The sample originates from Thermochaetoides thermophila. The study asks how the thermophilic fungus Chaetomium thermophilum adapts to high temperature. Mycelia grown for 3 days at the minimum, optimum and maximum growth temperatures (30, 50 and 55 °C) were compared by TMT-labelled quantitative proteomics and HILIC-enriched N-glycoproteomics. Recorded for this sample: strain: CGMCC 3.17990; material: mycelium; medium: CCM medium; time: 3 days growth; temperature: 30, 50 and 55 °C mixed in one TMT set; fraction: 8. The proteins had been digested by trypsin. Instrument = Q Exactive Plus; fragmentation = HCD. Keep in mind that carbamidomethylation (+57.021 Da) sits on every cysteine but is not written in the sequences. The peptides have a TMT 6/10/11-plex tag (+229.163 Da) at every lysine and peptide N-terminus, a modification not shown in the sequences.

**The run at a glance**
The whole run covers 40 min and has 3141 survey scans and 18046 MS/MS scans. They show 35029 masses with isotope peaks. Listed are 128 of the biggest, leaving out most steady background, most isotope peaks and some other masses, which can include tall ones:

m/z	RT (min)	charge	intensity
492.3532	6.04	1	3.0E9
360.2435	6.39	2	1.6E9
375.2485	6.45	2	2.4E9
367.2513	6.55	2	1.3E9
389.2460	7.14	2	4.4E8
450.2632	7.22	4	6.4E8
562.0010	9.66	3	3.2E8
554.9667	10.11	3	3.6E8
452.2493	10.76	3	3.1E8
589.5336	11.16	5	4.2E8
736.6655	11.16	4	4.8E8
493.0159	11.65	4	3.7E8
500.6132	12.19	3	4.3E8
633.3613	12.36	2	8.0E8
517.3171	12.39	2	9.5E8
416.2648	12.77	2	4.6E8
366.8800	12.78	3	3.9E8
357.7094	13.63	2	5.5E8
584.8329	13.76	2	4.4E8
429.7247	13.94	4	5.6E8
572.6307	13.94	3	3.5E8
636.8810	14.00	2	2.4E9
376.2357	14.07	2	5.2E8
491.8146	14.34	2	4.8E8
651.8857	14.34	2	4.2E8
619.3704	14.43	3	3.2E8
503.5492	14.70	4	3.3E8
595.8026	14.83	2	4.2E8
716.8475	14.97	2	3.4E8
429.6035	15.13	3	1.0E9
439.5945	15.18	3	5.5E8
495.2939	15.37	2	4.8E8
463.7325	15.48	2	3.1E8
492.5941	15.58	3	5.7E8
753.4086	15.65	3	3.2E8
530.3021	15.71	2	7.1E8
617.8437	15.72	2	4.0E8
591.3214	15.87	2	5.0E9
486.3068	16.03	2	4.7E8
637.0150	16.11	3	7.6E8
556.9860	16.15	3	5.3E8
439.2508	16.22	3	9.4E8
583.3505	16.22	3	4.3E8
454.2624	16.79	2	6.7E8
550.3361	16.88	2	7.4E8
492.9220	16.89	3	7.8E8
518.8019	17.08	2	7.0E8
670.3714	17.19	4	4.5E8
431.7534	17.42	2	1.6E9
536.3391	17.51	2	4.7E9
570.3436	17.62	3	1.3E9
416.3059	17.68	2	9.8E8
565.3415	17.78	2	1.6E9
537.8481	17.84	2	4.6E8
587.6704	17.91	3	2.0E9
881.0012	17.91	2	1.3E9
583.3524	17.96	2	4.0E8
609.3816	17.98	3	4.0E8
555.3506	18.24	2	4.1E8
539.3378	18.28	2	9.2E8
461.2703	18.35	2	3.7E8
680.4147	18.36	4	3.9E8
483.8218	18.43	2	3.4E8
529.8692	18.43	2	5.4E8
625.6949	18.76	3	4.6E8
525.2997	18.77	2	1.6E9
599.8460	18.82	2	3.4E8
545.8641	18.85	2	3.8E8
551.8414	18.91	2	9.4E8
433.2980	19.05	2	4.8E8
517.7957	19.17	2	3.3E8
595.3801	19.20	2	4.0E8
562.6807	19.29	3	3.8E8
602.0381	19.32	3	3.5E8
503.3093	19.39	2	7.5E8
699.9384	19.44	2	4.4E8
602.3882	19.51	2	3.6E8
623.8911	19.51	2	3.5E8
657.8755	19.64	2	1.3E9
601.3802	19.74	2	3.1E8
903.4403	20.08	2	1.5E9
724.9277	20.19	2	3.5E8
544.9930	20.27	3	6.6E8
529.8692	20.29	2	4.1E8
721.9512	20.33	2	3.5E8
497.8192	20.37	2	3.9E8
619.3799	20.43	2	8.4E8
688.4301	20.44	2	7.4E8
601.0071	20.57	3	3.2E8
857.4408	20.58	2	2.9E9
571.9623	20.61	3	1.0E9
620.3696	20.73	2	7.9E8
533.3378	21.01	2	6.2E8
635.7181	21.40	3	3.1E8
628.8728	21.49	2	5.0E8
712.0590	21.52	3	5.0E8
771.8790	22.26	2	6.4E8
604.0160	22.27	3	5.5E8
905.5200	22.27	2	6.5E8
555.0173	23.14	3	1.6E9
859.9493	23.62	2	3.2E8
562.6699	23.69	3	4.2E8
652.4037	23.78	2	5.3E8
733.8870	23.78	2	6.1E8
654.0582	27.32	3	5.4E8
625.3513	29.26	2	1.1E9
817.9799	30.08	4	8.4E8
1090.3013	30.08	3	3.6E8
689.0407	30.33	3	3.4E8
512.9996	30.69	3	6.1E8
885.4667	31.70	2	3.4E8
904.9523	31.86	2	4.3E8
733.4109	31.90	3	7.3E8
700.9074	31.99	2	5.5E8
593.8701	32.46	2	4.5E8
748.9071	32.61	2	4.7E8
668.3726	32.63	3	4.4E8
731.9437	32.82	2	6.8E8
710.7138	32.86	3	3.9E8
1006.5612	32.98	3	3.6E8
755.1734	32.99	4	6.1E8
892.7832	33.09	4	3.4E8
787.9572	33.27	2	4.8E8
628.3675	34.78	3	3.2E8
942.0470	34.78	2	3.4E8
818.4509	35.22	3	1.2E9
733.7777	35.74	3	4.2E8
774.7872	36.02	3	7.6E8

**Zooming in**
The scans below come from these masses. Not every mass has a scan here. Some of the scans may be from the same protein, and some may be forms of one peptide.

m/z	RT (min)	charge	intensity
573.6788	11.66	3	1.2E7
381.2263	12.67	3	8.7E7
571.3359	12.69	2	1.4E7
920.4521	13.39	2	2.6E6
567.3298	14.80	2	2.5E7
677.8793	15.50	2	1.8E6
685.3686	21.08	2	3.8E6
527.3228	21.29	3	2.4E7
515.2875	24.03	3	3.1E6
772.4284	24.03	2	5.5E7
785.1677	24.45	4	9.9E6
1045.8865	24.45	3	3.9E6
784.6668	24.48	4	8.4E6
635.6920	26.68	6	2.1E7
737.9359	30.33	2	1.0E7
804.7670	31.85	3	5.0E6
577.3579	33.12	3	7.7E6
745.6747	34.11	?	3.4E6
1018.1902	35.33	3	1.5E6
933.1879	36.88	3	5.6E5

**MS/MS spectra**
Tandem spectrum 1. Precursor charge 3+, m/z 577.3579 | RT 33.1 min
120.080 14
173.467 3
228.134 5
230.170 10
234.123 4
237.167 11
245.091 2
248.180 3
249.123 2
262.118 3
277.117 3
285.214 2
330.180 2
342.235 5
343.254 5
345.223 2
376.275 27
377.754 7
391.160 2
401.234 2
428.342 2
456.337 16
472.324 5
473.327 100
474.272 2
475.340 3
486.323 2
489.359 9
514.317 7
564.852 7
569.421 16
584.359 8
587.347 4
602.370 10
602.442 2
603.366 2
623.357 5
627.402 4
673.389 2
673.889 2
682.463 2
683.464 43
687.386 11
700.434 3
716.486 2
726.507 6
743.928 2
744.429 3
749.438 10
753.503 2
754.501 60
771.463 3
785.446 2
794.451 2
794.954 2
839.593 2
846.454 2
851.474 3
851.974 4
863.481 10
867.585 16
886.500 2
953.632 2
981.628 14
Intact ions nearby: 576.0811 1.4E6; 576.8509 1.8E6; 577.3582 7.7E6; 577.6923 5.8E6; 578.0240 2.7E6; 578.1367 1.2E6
Rank 1: LIINALNFEPK
Match probability: 99%
Source protein: Glutamine-dependent NAD(+) synthetase (CTHT_0066730, G0SGL2, Chaetomium thermophilum)
Peak labels:
- 120.080: imm. F
- 228.134: internal IN
- 230.170: intact tag
- 234.123: internal NF-CO
- 237.167: y2++
- 249.123: internal FE-CO
- 262.118: internal NF
- 277.117: internal FE
- 343.254: b1+
- 376.275: y1+
- 391.160: internal NFE
- 428.342: a2+
- 456.337: b2+
- 473.327: y2+
- 569.421: b3+
- 584.359: y3-H2O+
- 602.370: y3+
- 683.464: b4+
- 726.507: a5+
- 749.438: y4+
- 754.501: b5+
- 839.593: a6+
- 846.454: y5-NH3+
- 863.481: y5+
- 867.585: b6+
- 953.632: a7+
- 981.628: b7+

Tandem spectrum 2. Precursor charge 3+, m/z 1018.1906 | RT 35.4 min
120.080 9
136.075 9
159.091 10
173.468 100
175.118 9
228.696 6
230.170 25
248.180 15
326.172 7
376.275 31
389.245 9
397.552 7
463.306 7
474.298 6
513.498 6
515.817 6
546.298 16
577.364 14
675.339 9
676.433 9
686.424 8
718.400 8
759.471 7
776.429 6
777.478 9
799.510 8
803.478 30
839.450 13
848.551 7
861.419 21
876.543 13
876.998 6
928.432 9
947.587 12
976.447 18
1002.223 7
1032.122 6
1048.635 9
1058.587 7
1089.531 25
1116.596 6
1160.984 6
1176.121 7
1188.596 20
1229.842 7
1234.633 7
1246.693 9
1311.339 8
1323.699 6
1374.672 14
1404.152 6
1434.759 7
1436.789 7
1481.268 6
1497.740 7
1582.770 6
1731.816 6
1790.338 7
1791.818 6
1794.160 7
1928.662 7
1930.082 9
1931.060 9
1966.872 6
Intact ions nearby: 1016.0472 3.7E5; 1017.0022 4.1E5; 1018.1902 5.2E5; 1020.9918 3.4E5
Rank 1: PHLVTVATCNLNQWVLDWEGNLSR isolated at M+1
Match probability: 98%
Source protein: Glutamine-dependent NAD(+) synthetase (CTHT_0066730, G0SGL2, Chaetomium thermophilum)
Peak labels:
- 159.091: imm. W
- 175.118: y1+
- 230.170: intact tag
- 389.245: b5++
- 474.298: b7++
- 515.817: b8-H2O++
- 546.298: y5+
- 577.364: b3+
- 675.339: y6+
- 676.433: b4+
- 718.400: b11++
- 759.471: b5-H2O+
- 777.478: b5+
- 839.450: b13++
- 848.551: a6+
- 861.419: y7+
- 876.543: b6+
- 947.587: b7+
- 976.447: y8+
- 1048.635: b8+
- 1089.531: y9+
- 1188.596: y10+
- 1374.672: y11+

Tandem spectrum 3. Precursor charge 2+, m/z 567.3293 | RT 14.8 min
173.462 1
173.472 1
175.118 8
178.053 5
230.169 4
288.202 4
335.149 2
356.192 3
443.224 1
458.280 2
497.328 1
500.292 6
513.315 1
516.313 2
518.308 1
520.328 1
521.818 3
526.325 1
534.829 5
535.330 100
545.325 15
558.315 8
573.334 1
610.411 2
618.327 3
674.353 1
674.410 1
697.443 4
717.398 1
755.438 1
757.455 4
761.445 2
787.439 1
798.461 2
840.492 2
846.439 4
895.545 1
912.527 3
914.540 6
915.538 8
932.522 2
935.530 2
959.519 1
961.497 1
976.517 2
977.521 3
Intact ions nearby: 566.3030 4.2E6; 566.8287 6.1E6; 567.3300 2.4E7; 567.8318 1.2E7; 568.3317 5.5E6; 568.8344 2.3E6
Rank 1: M(ox)ALLSPTR
Match probability: 90%
Source protein: Eukaryotic translation initiation factor 3 subunit M (CTHT_0054340, G0SBP8, Chaetomium thermophilum)
Peak labels:
- 175.118: y1+
- 230.169: intact tag
- 356.192: y3-NH3+
- 443.224: y4-NH3+
- 497.328: b3-CH4SO+
- 535.330: parent-CH4SO++
- 573.334: y5+
- 610.411: b4-CH4SO+
- 674.410: b4+
- 697.443: b5-CH4SO+
- 757.455: y7+
- 761.445: b5+
- 895.545: b7-CH4SO+

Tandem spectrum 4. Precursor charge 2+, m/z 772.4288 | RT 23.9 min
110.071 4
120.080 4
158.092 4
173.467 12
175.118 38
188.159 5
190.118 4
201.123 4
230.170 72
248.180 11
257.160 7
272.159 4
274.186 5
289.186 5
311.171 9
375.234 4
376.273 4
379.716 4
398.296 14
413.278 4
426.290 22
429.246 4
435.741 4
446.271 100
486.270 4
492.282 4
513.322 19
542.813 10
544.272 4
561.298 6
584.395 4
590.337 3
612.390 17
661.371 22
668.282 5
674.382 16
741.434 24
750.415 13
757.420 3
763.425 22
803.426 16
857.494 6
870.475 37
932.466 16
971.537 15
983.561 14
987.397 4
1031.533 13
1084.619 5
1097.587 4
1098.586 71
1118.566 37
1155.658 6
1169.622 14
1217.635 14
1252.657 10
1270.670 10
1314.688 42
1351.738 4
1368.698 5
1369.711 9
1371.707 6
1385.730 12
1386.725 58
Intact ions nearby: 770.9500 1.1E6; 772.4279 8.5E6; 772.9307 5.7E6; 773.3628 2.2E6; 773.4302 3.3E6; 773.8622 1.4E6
Rank 1: PVSVEELDATVR
Match probability: 99%
Source protein: Exportin-1 C-terminal domain-containing protein (CTHT_0002400, G0RZB7, Chaetomium thermophilum)
Peak labels:
- 158.092: y1-NH3+
- 175.118: y1+
- 201.123: internal TV
- 230.170: intact tag
- 257.160: y2-NH3+
- 272.159: internal ATV
- 274.186: y2+
- 375.234: y3+
- 398.296: a2+
- 426.290: b2+
- 429.246: y4-NH3+
- 446.271: y4+
- 513.322: b3+
- 544.272: y5-NH3+
- 561.298: y5+
- 584.395: a4+
- 612.390: b4+
- 674.382: y6+
- 741.434: b5+
- 763.425: parent-H2O++
- 803.426: y7+
- 870.475: b6+
- 932.466: y8+
- 983.561: b7+
- 1031.533: y9+
- 1098.586: b8+
- 1118.566: y10+
- 1169.622: b9+
- 1217.635: y11+
- 1252.657: b10-H2O+
- 1270.670: b10+
- 1351.738: b11-H2O+

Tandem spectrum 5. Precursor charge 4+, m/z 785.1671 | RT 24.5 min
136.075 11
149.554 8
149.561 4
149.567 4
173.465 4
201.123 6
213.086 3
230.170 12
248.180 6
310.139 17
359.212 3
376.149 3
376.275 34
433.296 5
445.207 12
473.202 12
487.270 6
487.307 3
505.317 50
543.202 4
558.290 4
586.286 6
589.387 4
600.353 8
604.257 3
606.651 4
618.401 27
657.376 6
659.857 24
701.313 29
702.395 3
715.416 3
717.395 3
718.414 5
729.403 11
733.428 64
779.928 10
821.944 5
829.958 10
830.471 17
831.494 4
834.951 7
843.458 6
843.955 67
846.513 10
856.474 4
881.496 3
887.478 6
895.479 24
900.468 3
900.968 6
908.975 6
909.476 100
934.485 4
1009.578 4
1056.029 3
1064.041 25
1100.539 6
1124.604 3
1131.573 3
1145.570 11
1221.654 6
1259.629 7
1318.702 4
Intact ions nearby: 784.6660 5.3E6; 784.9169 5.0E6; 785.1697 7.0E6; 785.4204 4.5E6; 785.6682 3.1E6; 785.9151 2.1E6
Rank 1: EQLGQAEDKTQMPPDYIDLEK isolated at M+2
Match probability: 99%
Source protein: Putative golgi vesicle protein (CTHT_0032960, G0S5H3, Chaetomium thermophilum)
Peak labels:
- 136.075: imm. Y
- 213.086: internal PD
- 230.170: intact tag
- 310.139: internal PPD
- 359.212: b1+
- 376.149: internal PDY
- 376.275: y1+
- 473.202: internal PPDY
- 487.270: b2+
- 487.307: y2-H2O+
- 505.317: y2+
- 586.286: internal PPDYI
- 600.353: b3+
- 604.257: internal PDYID
- 618.401: y3+
- 657.376: b4+
- 659.857: y9++
- 701.313: internal PPDYID
- 702.395: internal DKTQ
- 715.416: y4-H2O+
- 718.414: internal KTQM
- 729.403: b9++
- 733.428: y4+
- 779.928: b10++
- 834.951: b11-H2O++
- 843.955: b11++
- 846.513: y5+
- 856.474: b6+
- 900.468: b12-H2O++
- 900.968: b12-NH3++
- 909.476: b12++
- 1009.578: y6+
- 1064.041: b15++
- 1100.539: b8+
- 1124.604: y7+
- 1145.570: b16++
- 1221.654: y8+
- 1259.629: b18++
- 1318.702: y9+

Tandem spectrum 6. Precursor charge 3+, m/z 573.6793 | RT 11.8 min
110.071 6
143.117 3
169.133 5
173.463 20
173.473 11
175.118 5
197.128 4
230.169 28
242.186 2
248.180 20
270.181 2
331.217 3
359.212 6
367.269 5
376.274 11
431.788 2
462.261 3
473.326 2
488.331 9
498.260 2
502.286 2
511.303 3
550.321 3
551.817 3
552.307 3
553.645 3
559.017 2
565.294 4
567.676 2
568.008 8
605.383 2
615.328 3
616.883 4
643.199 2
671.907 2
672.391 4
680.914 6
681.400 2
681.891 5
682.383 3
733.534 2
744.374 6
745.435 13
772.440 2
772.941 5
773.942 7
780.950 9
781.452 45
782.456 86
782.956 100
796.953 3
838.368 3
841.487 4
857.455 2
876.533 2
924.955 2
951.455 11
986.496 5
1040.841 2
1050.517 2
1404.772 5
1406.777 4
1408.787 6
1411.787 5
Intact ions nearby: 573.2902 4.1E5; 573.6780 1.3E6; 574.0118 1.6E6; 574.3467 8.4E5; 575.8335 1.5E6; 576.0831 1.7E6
Rank 1: EQQELEKK
Match probability: 90%
Source protein: Eukaryotic translation initiation factor 3 subunit M (CTHT_0054340, G0SBP8, Chaetomium thermophilum)
Peak labels:
- 230.169: intact tag
- 331.217: a1+
- 359.212: b1+
- 367.269: y2++
- 376.274: y1+
- 431.788: y3++
- 488.331: y4++
- 567.676: parent-H2O+++
- 568.008: parent-NH3+++
- 615.328: b3+
- 616.883: y6++
- 671.907: y7-H2O++
- 680.914: y7++
- 733.534: y2+
- 744.374: b4+
- 857.455: b5+
- 986.496: b6+

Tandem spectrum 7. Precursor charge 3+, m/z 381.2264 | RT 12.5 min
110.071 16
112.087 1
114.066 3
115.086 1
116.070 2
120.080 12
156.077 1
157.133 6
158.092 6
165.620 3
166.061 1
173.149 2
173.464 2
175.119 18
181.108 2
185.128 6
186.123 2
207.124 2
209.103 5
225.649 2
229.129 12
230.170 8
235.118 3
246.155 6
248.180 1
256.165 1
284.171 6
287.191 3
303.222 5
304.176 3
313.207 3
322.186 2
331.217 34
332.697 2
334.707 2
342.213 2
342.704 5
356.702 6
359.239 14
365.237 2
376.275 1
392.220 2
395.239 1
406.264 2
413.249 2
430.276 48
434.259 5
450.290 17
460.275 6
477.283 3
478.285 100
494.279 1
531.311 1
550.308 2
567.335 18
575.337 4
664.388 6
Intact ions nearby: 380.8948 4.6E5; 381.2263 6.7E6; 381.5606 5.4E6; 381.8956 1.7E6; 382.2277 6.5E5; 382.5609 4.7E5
Rank 1: TFPHAIAR
Match probability: 99%
Source protein: Putative golgi vesicle protein (CTHT_0032960, G0S5H3, Chaetomium thermophilum)
Peak labels:
- 110.071: imm. H
- 112.087: imm. R-NH3
- 120.080: imm. F
- 157.133: internal AI-CO
- 158.092: y1-NH3+
- 175.119: y1+
- 181.108: internal HA-CO
- 185.128: internal AI
- 207.124: internal PH-CO
- 209.103: internal HA
- 229.129: y2-NH3+
- 230.170: intact tag
- 235.118: internal PH
- 246.155: y2+
- 256.165: internal AIA
- 284.171: y5++
- 303.222: a1+
- 322.186: internal HAI
- 331.217: b1+
- 332.697: y6++
- 342.213: y3-NH3+
- 356.702: b4++
- 359.239: y3+
- 392.220: b5++
- 413.249: y4-NH3+
- 430.276: y4+
- 450.290: a2+
- 460.275: b2-H2O+
- 478.285: b2+
- 550.308: y5-NH3+
- 567.335: y5+
- 575.337: b3+
- 664.388: y6+

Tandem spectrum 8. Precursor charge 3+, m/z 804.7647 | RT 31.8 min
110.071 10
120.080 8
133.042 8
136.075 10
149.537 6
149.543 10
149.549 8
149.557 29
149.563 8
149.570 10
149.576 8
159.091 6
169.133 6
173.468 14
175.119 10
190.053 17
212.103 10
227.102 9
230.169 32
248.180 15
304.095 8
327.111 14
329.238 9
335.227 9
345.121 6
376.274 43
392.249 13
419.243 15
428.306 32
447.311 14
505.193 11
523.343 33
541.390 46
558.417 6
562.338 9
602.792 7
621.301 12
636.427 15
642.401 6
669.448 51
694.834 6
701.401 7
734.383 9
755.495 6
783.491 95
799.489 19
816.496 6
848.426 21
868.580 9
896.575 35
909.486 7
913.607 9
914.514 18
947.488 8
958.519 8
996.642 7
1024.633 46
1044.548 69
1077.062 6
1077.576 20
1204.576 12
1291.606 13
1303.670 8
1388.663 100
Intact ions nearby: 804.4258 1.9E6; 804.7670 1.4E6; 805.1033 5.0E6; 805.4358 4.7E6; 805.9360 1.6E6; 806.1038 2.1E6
Rank 1: VVLQNLQPSCPVNLSDMIR
Match probability: 99%
Source protein: Gag1-like clamp domain-containing protein (CTHT_0004930, G0RY03, Chaetomium thermophilum)
Peak labels:
- 133.042: imm. C(cam)
- 175.119: y1+
- 230.169: intact tag
- 327.111: internal PSC-H2O
- 329.238: b1+
- 345.121: internal PSC
- 419.243: y3+
- 428.306: b2+
- 541.390: b3+
- 602.792: y10++
- 621.301: y5+
- 669.448: b4+
- 694.834: y12++
- 734.383: y6+
- 755.495: a5+
- 783.491: b5+
- 848.426: y7+
- 868.580: a6+
- 896.575: b6+
- 947.488: y8+
- 996.642: a7+
- 1024.633: b7+
- 1044.548: y9+
- 1204.576: y10+
- 1291.606: y11+
- 1388.663: y12+

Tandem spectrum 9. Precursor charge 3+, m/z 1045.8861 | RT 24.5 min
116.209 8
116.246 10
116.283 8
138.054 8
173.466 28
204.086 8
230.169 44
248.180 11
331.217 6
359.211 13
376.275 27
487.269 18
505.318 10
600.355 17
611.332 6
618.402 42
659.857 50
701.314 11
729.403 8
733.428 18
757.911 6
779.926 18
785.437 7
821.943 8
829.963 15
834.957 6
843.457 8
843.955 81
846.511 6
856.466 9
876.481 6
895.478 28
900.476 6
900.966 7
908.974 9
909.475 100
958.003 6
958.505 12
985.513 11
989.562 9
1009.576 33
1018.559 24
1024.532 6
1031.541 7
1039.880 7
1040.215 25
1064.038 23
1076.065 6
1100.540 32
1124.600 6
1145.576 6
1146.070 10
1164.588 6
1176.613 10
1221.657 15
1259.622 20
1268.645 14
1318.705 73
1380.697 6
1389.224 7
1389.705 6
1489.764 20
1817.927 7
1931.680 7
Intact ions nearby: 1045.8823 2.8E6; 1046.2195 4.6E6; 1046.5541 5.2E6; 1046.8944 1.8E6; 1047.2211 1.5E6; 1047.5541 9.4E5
Rank 1: EQLGQAEDKTQMPPDYIDLEK
Match probability: 99%
Source protein: Putative golgi vesicle protein (CTHT_0032960, G0S5H3, Chaetomium thermophilum)
Peak labels:
- 230.169: intact tag
- 331.217: a1+
- 359.211: b1+
- 376.275: y1+
- 487.269: b2+
- 505.318: y2+
- 600.355: b3+
- 611.332: y8++
- 618.402: y3+
- 659.857: y9++
- 701.314: internal PPDYID
- 729.403: b9++
- 733.428: y4+
- 779.926: b10++
- 785.437: b5+
- 834.957: b11-H2O++
- 843.955: b11++
- 846.511: y5+
- 856.466: b6+
- 900.476: b12-H2O++
- 900.966: b12-NH3++
- 909.475: b12++
- 958.003: b13++
- 958.505: b13++ isotope
- 985.513: b7+
- 1009.576: y6+
- 1018.559: y13++
- 1039.880: parent-H2O+++
- 1040.215: parent-NH3+++
- 1064.038: b15++
- 1076.065: y14++
- 1100.540: b8+
- 1124.600: y7+
- 1145.576: b16++
- 1146.070: b16++ isotope
- 1221.657: y8+
- 1259.622: b18++
- 1268.645: y18++
- 1318.705: y9+
- 1380.697: b20++
- 1389.224: y20++

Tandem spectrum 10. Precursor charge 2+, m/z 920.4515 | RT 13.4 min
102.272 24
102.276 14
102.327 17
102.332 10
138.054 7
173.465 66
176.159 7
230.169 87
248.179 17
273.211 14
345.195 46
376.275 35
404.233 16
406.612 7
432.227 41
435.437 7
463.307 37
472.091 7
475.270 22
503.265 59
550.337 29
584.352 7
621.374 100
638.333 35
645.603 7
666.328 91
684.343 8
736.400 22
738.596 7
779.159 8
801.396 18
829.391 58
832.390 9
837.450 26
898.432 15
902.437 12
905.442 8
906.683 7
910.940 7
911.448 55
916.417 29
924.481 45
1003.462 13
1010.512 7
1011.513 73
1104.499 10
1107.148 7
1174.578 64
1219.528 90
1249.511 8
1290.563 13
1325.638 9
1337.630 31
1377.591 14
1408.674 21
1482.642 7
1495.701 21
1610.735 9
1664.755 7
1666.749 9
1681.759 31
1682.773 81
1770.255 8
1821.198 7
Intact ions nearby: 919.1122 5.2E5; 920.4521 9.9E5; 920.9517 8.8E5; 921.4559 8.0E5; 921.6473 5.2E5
Rank 1: not identified

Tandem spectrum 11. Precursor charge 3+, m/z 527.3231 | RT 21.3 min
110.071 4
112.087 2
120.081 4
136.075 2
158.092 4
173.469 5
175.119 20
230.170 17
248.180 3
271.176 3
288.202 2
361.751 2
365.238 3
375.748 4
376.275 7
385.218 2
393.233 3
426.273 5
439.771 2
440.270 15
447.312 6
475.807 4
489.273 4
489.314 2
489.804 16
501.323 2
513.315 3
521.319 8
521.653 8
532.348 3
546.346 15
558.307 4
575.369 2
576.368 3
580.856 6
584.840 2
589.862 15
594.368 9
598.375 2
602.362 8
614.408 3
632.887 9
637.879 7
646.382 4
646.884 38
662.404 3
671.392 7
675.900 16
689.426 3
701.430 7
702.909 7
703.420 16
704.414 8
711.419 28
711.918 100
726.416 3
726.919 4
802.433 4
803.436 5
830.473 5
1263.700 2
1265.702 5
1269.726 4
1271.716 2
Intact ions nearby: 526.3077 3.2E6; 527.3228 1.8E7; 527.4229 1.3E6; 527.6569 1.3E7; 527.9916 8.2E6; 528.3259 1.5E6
Rank 1: YKEVLSNLR
Match probability: 99%
Source protein: Exportin-1 C-terminal domain-containing protein (CTHT_0002400, G0RZB7, Chaetomium thermophilum)
Peak labels:
- 112.087: imm. R-NH3
- 136.075: imm. Y
- 158.092: y1-NH3+
- 175.119: y1+
- 230.170: intact tag
- 271.176: y2-NH3+
- 288.202: y2+
- 365.238: a1+
- 375.748: b2++
- 385.218: y3-NH3+
- 393.233: b1+
- 440.270: b3++
- 489.273: y4+
- 489.804: b4++
- 521.319: parent-H2O+++
- 521.653: parent-H2O+++ isotope
- 546.346: b5++
- 580.856: b6-H2O++
- 589.862: b6++
- 594.368: y8++
- 602.362: y5+
- 637.879: b7-H2O++
- 646.884: b7++
- 701.430: y6+
- 703.420: b8++
- 830.473: y7+

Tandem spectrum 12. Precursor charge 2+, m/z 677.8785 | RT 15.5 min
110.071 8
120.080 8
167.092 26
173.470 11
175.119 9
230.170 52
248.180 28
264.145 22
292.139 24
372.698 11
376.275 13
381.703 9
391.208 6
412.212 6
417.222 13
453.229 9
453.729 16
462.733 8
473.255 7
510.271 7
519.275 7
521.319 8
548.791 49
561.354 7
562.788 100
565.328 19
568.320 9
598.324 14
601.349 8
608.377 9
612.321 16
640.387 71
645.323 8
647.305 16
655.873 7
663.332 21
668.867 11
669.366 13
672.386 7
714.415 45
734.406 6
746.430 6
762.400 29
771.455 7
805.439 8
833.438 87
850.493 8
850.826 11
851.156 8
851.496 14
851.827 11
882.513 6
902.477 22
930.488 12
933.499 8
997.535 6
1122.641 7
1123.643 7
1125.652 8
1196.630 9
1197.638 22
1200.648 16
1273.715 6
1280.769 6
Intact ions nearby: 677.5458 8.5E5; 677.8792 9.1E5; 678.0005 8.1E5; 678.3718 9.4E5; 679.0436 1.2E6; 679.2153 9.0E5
Rank 1: QDETLYK
Match probability: 90%
Source protein: Spliceosomal protein DIB1 (CTHT_0027370, G0S743, Chaetomium thermophilum)
Peak labels:
- 230.170: intact tag
- 376.275: y1+
- 473.255: b2+
- 668.867: parent-H2O++
- 669.366: parent-NH3++
- 882.513: y5+
- 997.535: y6+

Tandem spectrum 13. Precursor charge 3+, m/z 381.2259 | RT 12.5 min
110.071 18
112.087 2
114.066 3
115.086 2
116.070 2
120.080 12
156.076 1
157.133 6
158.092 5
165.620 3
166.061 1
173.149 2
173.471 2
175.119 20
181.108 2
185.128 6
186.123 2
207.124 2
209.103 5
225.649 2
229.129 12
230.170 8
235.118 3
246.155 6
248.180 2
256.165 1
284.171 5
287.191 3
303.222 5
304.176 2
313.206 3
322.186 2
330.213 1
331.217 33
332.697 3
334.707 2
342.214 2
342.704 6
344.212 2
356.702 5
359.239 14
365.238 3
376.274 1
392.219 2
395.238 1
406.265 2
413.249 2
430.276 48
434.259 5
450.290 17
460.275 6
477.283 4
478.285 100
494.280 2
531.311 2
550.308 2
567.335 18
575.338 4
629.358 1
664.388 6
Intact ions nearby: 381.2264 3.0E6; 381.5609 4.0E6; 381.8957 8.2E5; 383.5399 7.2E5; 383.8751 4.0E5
The same precursor as scan 7 and at about the same time. The peaks in common include scan 7's y1+, y2+, y3+, y4+, y5+, y5++, y6+ and y6++.
Rank 1: TFPHAIAR
Match probability: 99%
Source protein: Putative golgi vesicle protein (CTHT_0032960, G0S5H3, Chaetomium thermophilum)
Peak labels:
- 110.071: imm. H
- 112.087: imm. R-NH3
- 120.080: imm. F
- 157.133: internal AI-CO
- 158.092: y1-NH3+
- 175.119: y1+
- 181.108: internal HA-CO
- 185.128: internal AI
- 207.124: internal PH-CO
- 209.103: internal HA
- 229.129: y2-NH3+
- 230.170: intact tag
- 235.118: internal PH
- 246.155: y2+
- 256.165: internal AIA
- 284.171: y5++
- 303.222: a1+
- 322.186: internal HAI
- 331.217: b1+
- 332.697: y6++
- 342.214: y3-NH3+
- 356.702: b4++
- 359.239: y3+
- 392.219: b5++
- 413.249: y4-NH3+
- 430.276: y4+
- 450.290: a2+
- 460.275: b2-H2O+
- 478.285: b2+
- 550.308: y5-NH3+
- 567.335: y5+
- 575.338: b3+
- 664.388: y6+

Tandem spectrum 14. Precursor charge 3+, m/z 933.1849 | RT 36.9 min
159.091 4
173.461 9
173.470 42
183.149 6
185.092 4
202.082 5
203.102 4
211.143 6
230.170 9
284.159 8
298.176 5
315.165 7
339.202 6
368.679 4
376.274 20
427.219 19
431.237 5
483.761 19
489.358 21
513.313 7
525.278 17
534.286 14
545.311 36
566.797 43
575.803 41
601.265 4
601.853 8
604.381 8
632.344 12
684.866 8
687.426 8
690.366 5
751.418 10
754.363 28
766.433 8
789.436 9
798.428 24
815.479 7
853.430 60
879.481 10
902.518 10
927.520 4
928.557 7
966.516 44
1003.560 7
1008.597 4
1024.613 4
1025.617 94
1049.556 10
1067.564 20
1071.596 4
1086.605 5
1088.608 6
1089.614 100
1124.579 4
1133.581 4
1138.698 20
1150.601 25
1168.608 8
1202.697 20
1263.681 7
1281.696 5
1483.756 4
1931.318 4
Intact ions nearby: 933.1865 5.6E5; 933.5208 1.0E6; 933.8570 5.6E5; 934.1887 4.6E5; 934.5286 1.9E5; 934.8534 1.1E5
Rank 1: M(ox)FTEVLTTISNIIPLQM(ox)DLK
Match probability: 99%
Source protein: Exportin-1 C-terminal domain-containing protein (CTHT_0002400, G0RZB7, Chaetomium thermophilum)
Peak labels:
- 183.149: internal IP-CO
- 185.092: internal TT-H2O
- 202.082: internal SN
- 203.102: internal TT
- 211.143: internal IP
- 230.170: intact tag
- 315.165: internal ISN
- 339.202: internal PLQ
- 376.274: y1+
- 431.237: y5-H2O++
- 489.358: y2+
- 513.313: y7-CH4SO++
- 545.311: y7++
- 601.265: internal PLQM(ox)D
- 601.853: y8++
- 604.381: y3+
- 687.426: y4-CH4SO+
- 690.366: b4-CH4SO+
- 751.418: y4+
- 754.363: b4+
- 789.436: b5-CH4SO+
- 815.479: y12++
- 853.430: b5+
- 879.481: y5+
- 902.518: b6-CH4SO+
- 928.557: y6-CH4SO+
- 966.516: b6+
- 1003.560: b7-CH4SO+
- 1025.617: y7-CH4SO+
- 1049.556: b7-H2O+
- 1067.564: b7+
- 1071.596: y7-H2O+
- 1089.614: y7+
- 1138.698: y8-CH4SO+
- 1150.601: b8-H2O+
- 1168.608: b8+
- 1202.697: y8+
- 1263.681: b9-H2O+
- 1281.696: b9+

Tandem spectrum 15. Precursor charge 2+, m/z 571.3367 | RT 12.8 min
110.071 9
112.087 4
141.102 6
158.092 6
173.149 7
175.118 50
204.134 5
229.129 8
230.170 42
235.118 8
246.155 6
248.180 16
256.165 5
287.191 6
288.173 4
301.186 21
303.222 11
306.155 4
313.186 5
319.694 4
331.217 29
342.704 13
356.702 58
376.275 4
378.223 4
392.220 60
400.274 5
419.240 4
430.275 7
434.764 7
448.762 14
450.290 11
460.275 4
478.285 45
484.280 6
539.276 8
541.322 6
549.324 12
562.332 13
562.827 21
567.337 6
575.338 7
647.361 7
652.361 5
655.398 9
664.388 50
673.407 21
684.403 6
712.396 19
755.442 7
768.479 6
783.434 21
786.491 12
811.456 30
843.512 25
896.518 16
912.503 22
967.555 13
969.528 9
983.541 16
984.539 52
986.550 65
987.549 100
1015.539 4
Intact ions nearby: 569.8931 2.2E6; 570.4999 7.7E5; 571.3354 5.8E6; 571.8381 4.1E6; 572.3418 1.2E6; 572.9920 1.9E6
The same neutral mass as scan 7, in a different charge state and at about the same time. Shared peaks include that scan's b3+, b4++, b5++, y1+, y2+, y4+, y5+ and y6+.
Rank 1: TFPHAIAR
Match probability: 99%
Source protein: Putative golgi vesicle protein (CTHT_0032960, G0S5H3, Chaetomium thermophilum)
Peak labels:
- 110.071: imm. H
- 112.087: imm. R-NH3
- 158.092: y1-NH3+
- 175.118: y1+
- 229.129: y2-NH3+
- 230.170: intact tag
- 235.118: internal PH
- 246.155: y2+
- 256.165: internal AIA
- 303.222: a1+
- 306.155: internal PHA
- 331.217: b1+
- 356.702: b4++
- 392.220: b5++
- 419.240: internal PHAI
- 430.275: y4+
- 448.762: b6++
- 450.290: a2+
- 460.275: b2-H2O+
- 478.285: b2+
- 484.280: b7++
- 562.332: parent-H2O++
- 562.827: parent-NH3++
- 567.337: y5+
- 575.338: b3+
- 647.361: y6-NH3+
- 664.388: y6+
- 684.403: a4+
- 712.396: b4+
- 755.442: a5+
- 783.434: b5+
- 811.456: y7+
- 896.518: b6+
- 967.555: b7+

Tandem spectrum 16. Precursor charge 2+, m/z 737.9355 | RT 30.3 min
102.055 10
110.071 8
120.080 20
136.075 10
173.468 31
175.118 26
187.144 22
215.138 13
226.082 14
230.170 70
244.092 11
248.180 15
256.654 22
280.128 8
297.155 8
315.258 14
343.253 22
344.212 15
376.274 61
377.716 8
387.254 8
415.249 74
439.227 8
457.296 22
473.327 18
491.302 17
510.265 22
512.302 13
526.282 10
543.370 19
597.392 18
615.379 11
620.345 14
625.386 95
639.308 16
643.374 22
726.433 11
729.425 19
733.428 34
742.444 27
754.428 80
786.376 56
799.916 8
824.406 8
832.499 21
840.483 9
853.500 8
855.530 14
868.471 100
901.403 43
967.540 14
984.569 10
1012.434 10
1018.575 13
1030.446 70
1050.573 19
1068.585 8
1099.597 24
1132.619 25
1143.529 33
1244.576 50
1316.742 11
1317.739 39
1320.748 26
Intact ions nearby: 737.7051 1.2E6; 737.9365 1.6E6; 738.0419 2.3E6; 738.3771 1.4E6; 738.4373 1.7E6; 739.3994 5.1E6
Rank 1: LNWVLEDK
Match probability: 99%
Source protein: Spliceosomal protein DIB1 (CTHT_0027370, G0S743, Chaetomium thermophilum)
Peak labels:
- 102.055: imm. E
- 230.170: intact tag
- 315.258: a1+
- 343.253: b1+
- 376.274: y1+
- 457.296: b2+
- 491.302: y2+
- 615.379: a3+
- 620.345: y3+
- 643.374: b3+
- 729.425: parent-NH3++
- 733.428: y4+
- 742.444: b4+
- 832.499: y5+
- 855.530: b5+
- 967.540: b6-NH3+
- 984.569: b6+
- 1018.575: y6+
- 1099.597: b7+
- 1132.619: y7+
Probable co-eluting peptide: NAPIENVTIEDFEATYR (3+), giving y1+ 175.118, b2+ 415.249, y3+ 439.227, y4+ 510.265, b3+ 512.302, b4+ 625.386, y5+ 639.308, b5+ 754.428, y6+ 786.376, b6+ 868.471, y7+ 901.403, y8+ 1030.446, b8+ 1068.585, y9+ 1143.529, y10+ 1244.576

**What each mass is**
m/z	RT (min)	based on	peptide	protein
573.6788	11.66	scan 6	EQQELEKK	Eukaryotic translation initiation factor 3 subunit M (G0SBP8)
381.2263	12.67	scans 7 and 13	TFPHAIAR	Putative golgi vesicle protein (G0S5H3)
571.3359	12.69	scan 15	TFPHAIAR	Putative golgi vesicle protein (G0S5H3)
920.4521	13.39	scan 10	unlabelled	-
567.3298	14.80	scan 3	M(ox)ALLSPTR	Eukaryotic translation initiation factor 3 subunit M (G0SBP8)
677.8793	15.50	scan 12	QDETLYK	Spliceosomal protein DIB1 (G0S743)
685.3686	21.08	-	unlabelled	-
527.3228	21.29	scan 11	YKEVLSNLR	Exportin-1 C-terminal domain-containing protein (G0RZB7)
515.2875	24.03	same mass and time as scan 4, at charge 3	PVSVEELDATVR	Exportin-1 C-terminal domain-containing protein (G0RZB7)
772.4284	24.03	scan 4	PVSVEELDATVR	Exportin-1 C-terminal domain-containing protein (G0RZB7)
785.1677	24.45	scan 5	EQLGQAEDKTQMPPDYIDLEK isolated at M+2	Putative golgi vesicle protein (G0S5H3)
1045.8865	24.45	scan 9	EQLGQAEDKTQMPPDYIDLEK	Putative golgi vesicle protein (G0S5H3)
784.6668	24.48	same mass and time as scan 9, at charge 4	EQLGQAEDKTQMPPDYIDLEK	Putative golgi vesicle protein (G0S5H3)
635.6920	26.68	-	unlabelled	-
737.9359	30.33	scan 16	LNWVLEDK	Spliceosomal protein DIB1 (G0S743)
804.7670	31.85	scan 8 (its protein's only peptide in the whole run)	VVLQNLQPSCPVNLSDMIR	Gag1-like clamp domain-containing protein (G0RY03) (rests on one peptide)
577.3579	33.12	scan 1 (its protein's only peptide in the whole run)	LIINALNFEPK	Glutamine-dependent NAD(+) synthetase (G0SGL2) (rests on one peptide)
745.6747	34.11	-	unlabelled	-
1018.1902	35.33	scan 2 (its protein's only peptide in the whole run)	PHLVTVATCNLNQWVLDWEGNLSR isolated at M+1	Glutamine-dependent NAD(+) synthetase (G0SGL2) (rests on one peptide)
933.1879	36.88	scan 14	M(ox)FTEVLTTISNIIPLQM(ox)DLK	Exportin-1 C-terminal domain-containing protein (G0RZB7)

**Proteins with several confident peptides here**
- Scans 1 and 2: 2 peptides of Glutamine-dependent NAD(+) synthetase (CTHT_0066730, G0SGL2, Chaetomium thermophilum). These scans cover residues 2-25 and 406-416 of its 665 residues.
- Scans 3 and 6: 2 peptides of Eukaryotic translation initiation factor 3 subunit M (CTHT_0054340, G0SBP8, Chaetomium thermophilum). These scans cover residues 376-383 and 552-559 of its 587 residues.
- Scans 4, 11 and 14: 3 peptides of Exportin-1 C-terminal domain-containing protein (CTHT_0002400, G0RZB7, Chaetomium thermophilum). These scans cover residues 2-13, 238-257 and 372-380 of its 1043 residues.
- Scans 5, 7, 9, 13 and 15: 2 peptides of Putative golgi vesicle protein (CTHT_0032960, G0S5H3, Chaetomium thermophilum). These scans cover residues 31-51 and 124-131 of its 321 residues.
- Scans 12 and 16: 2 peptides of Spliceosomal protein DIB1 (CTHT_0027370, G0S743, Chaetomium thermophilum). These scans cover residues 42-48 and 103-110 of its 143 residues.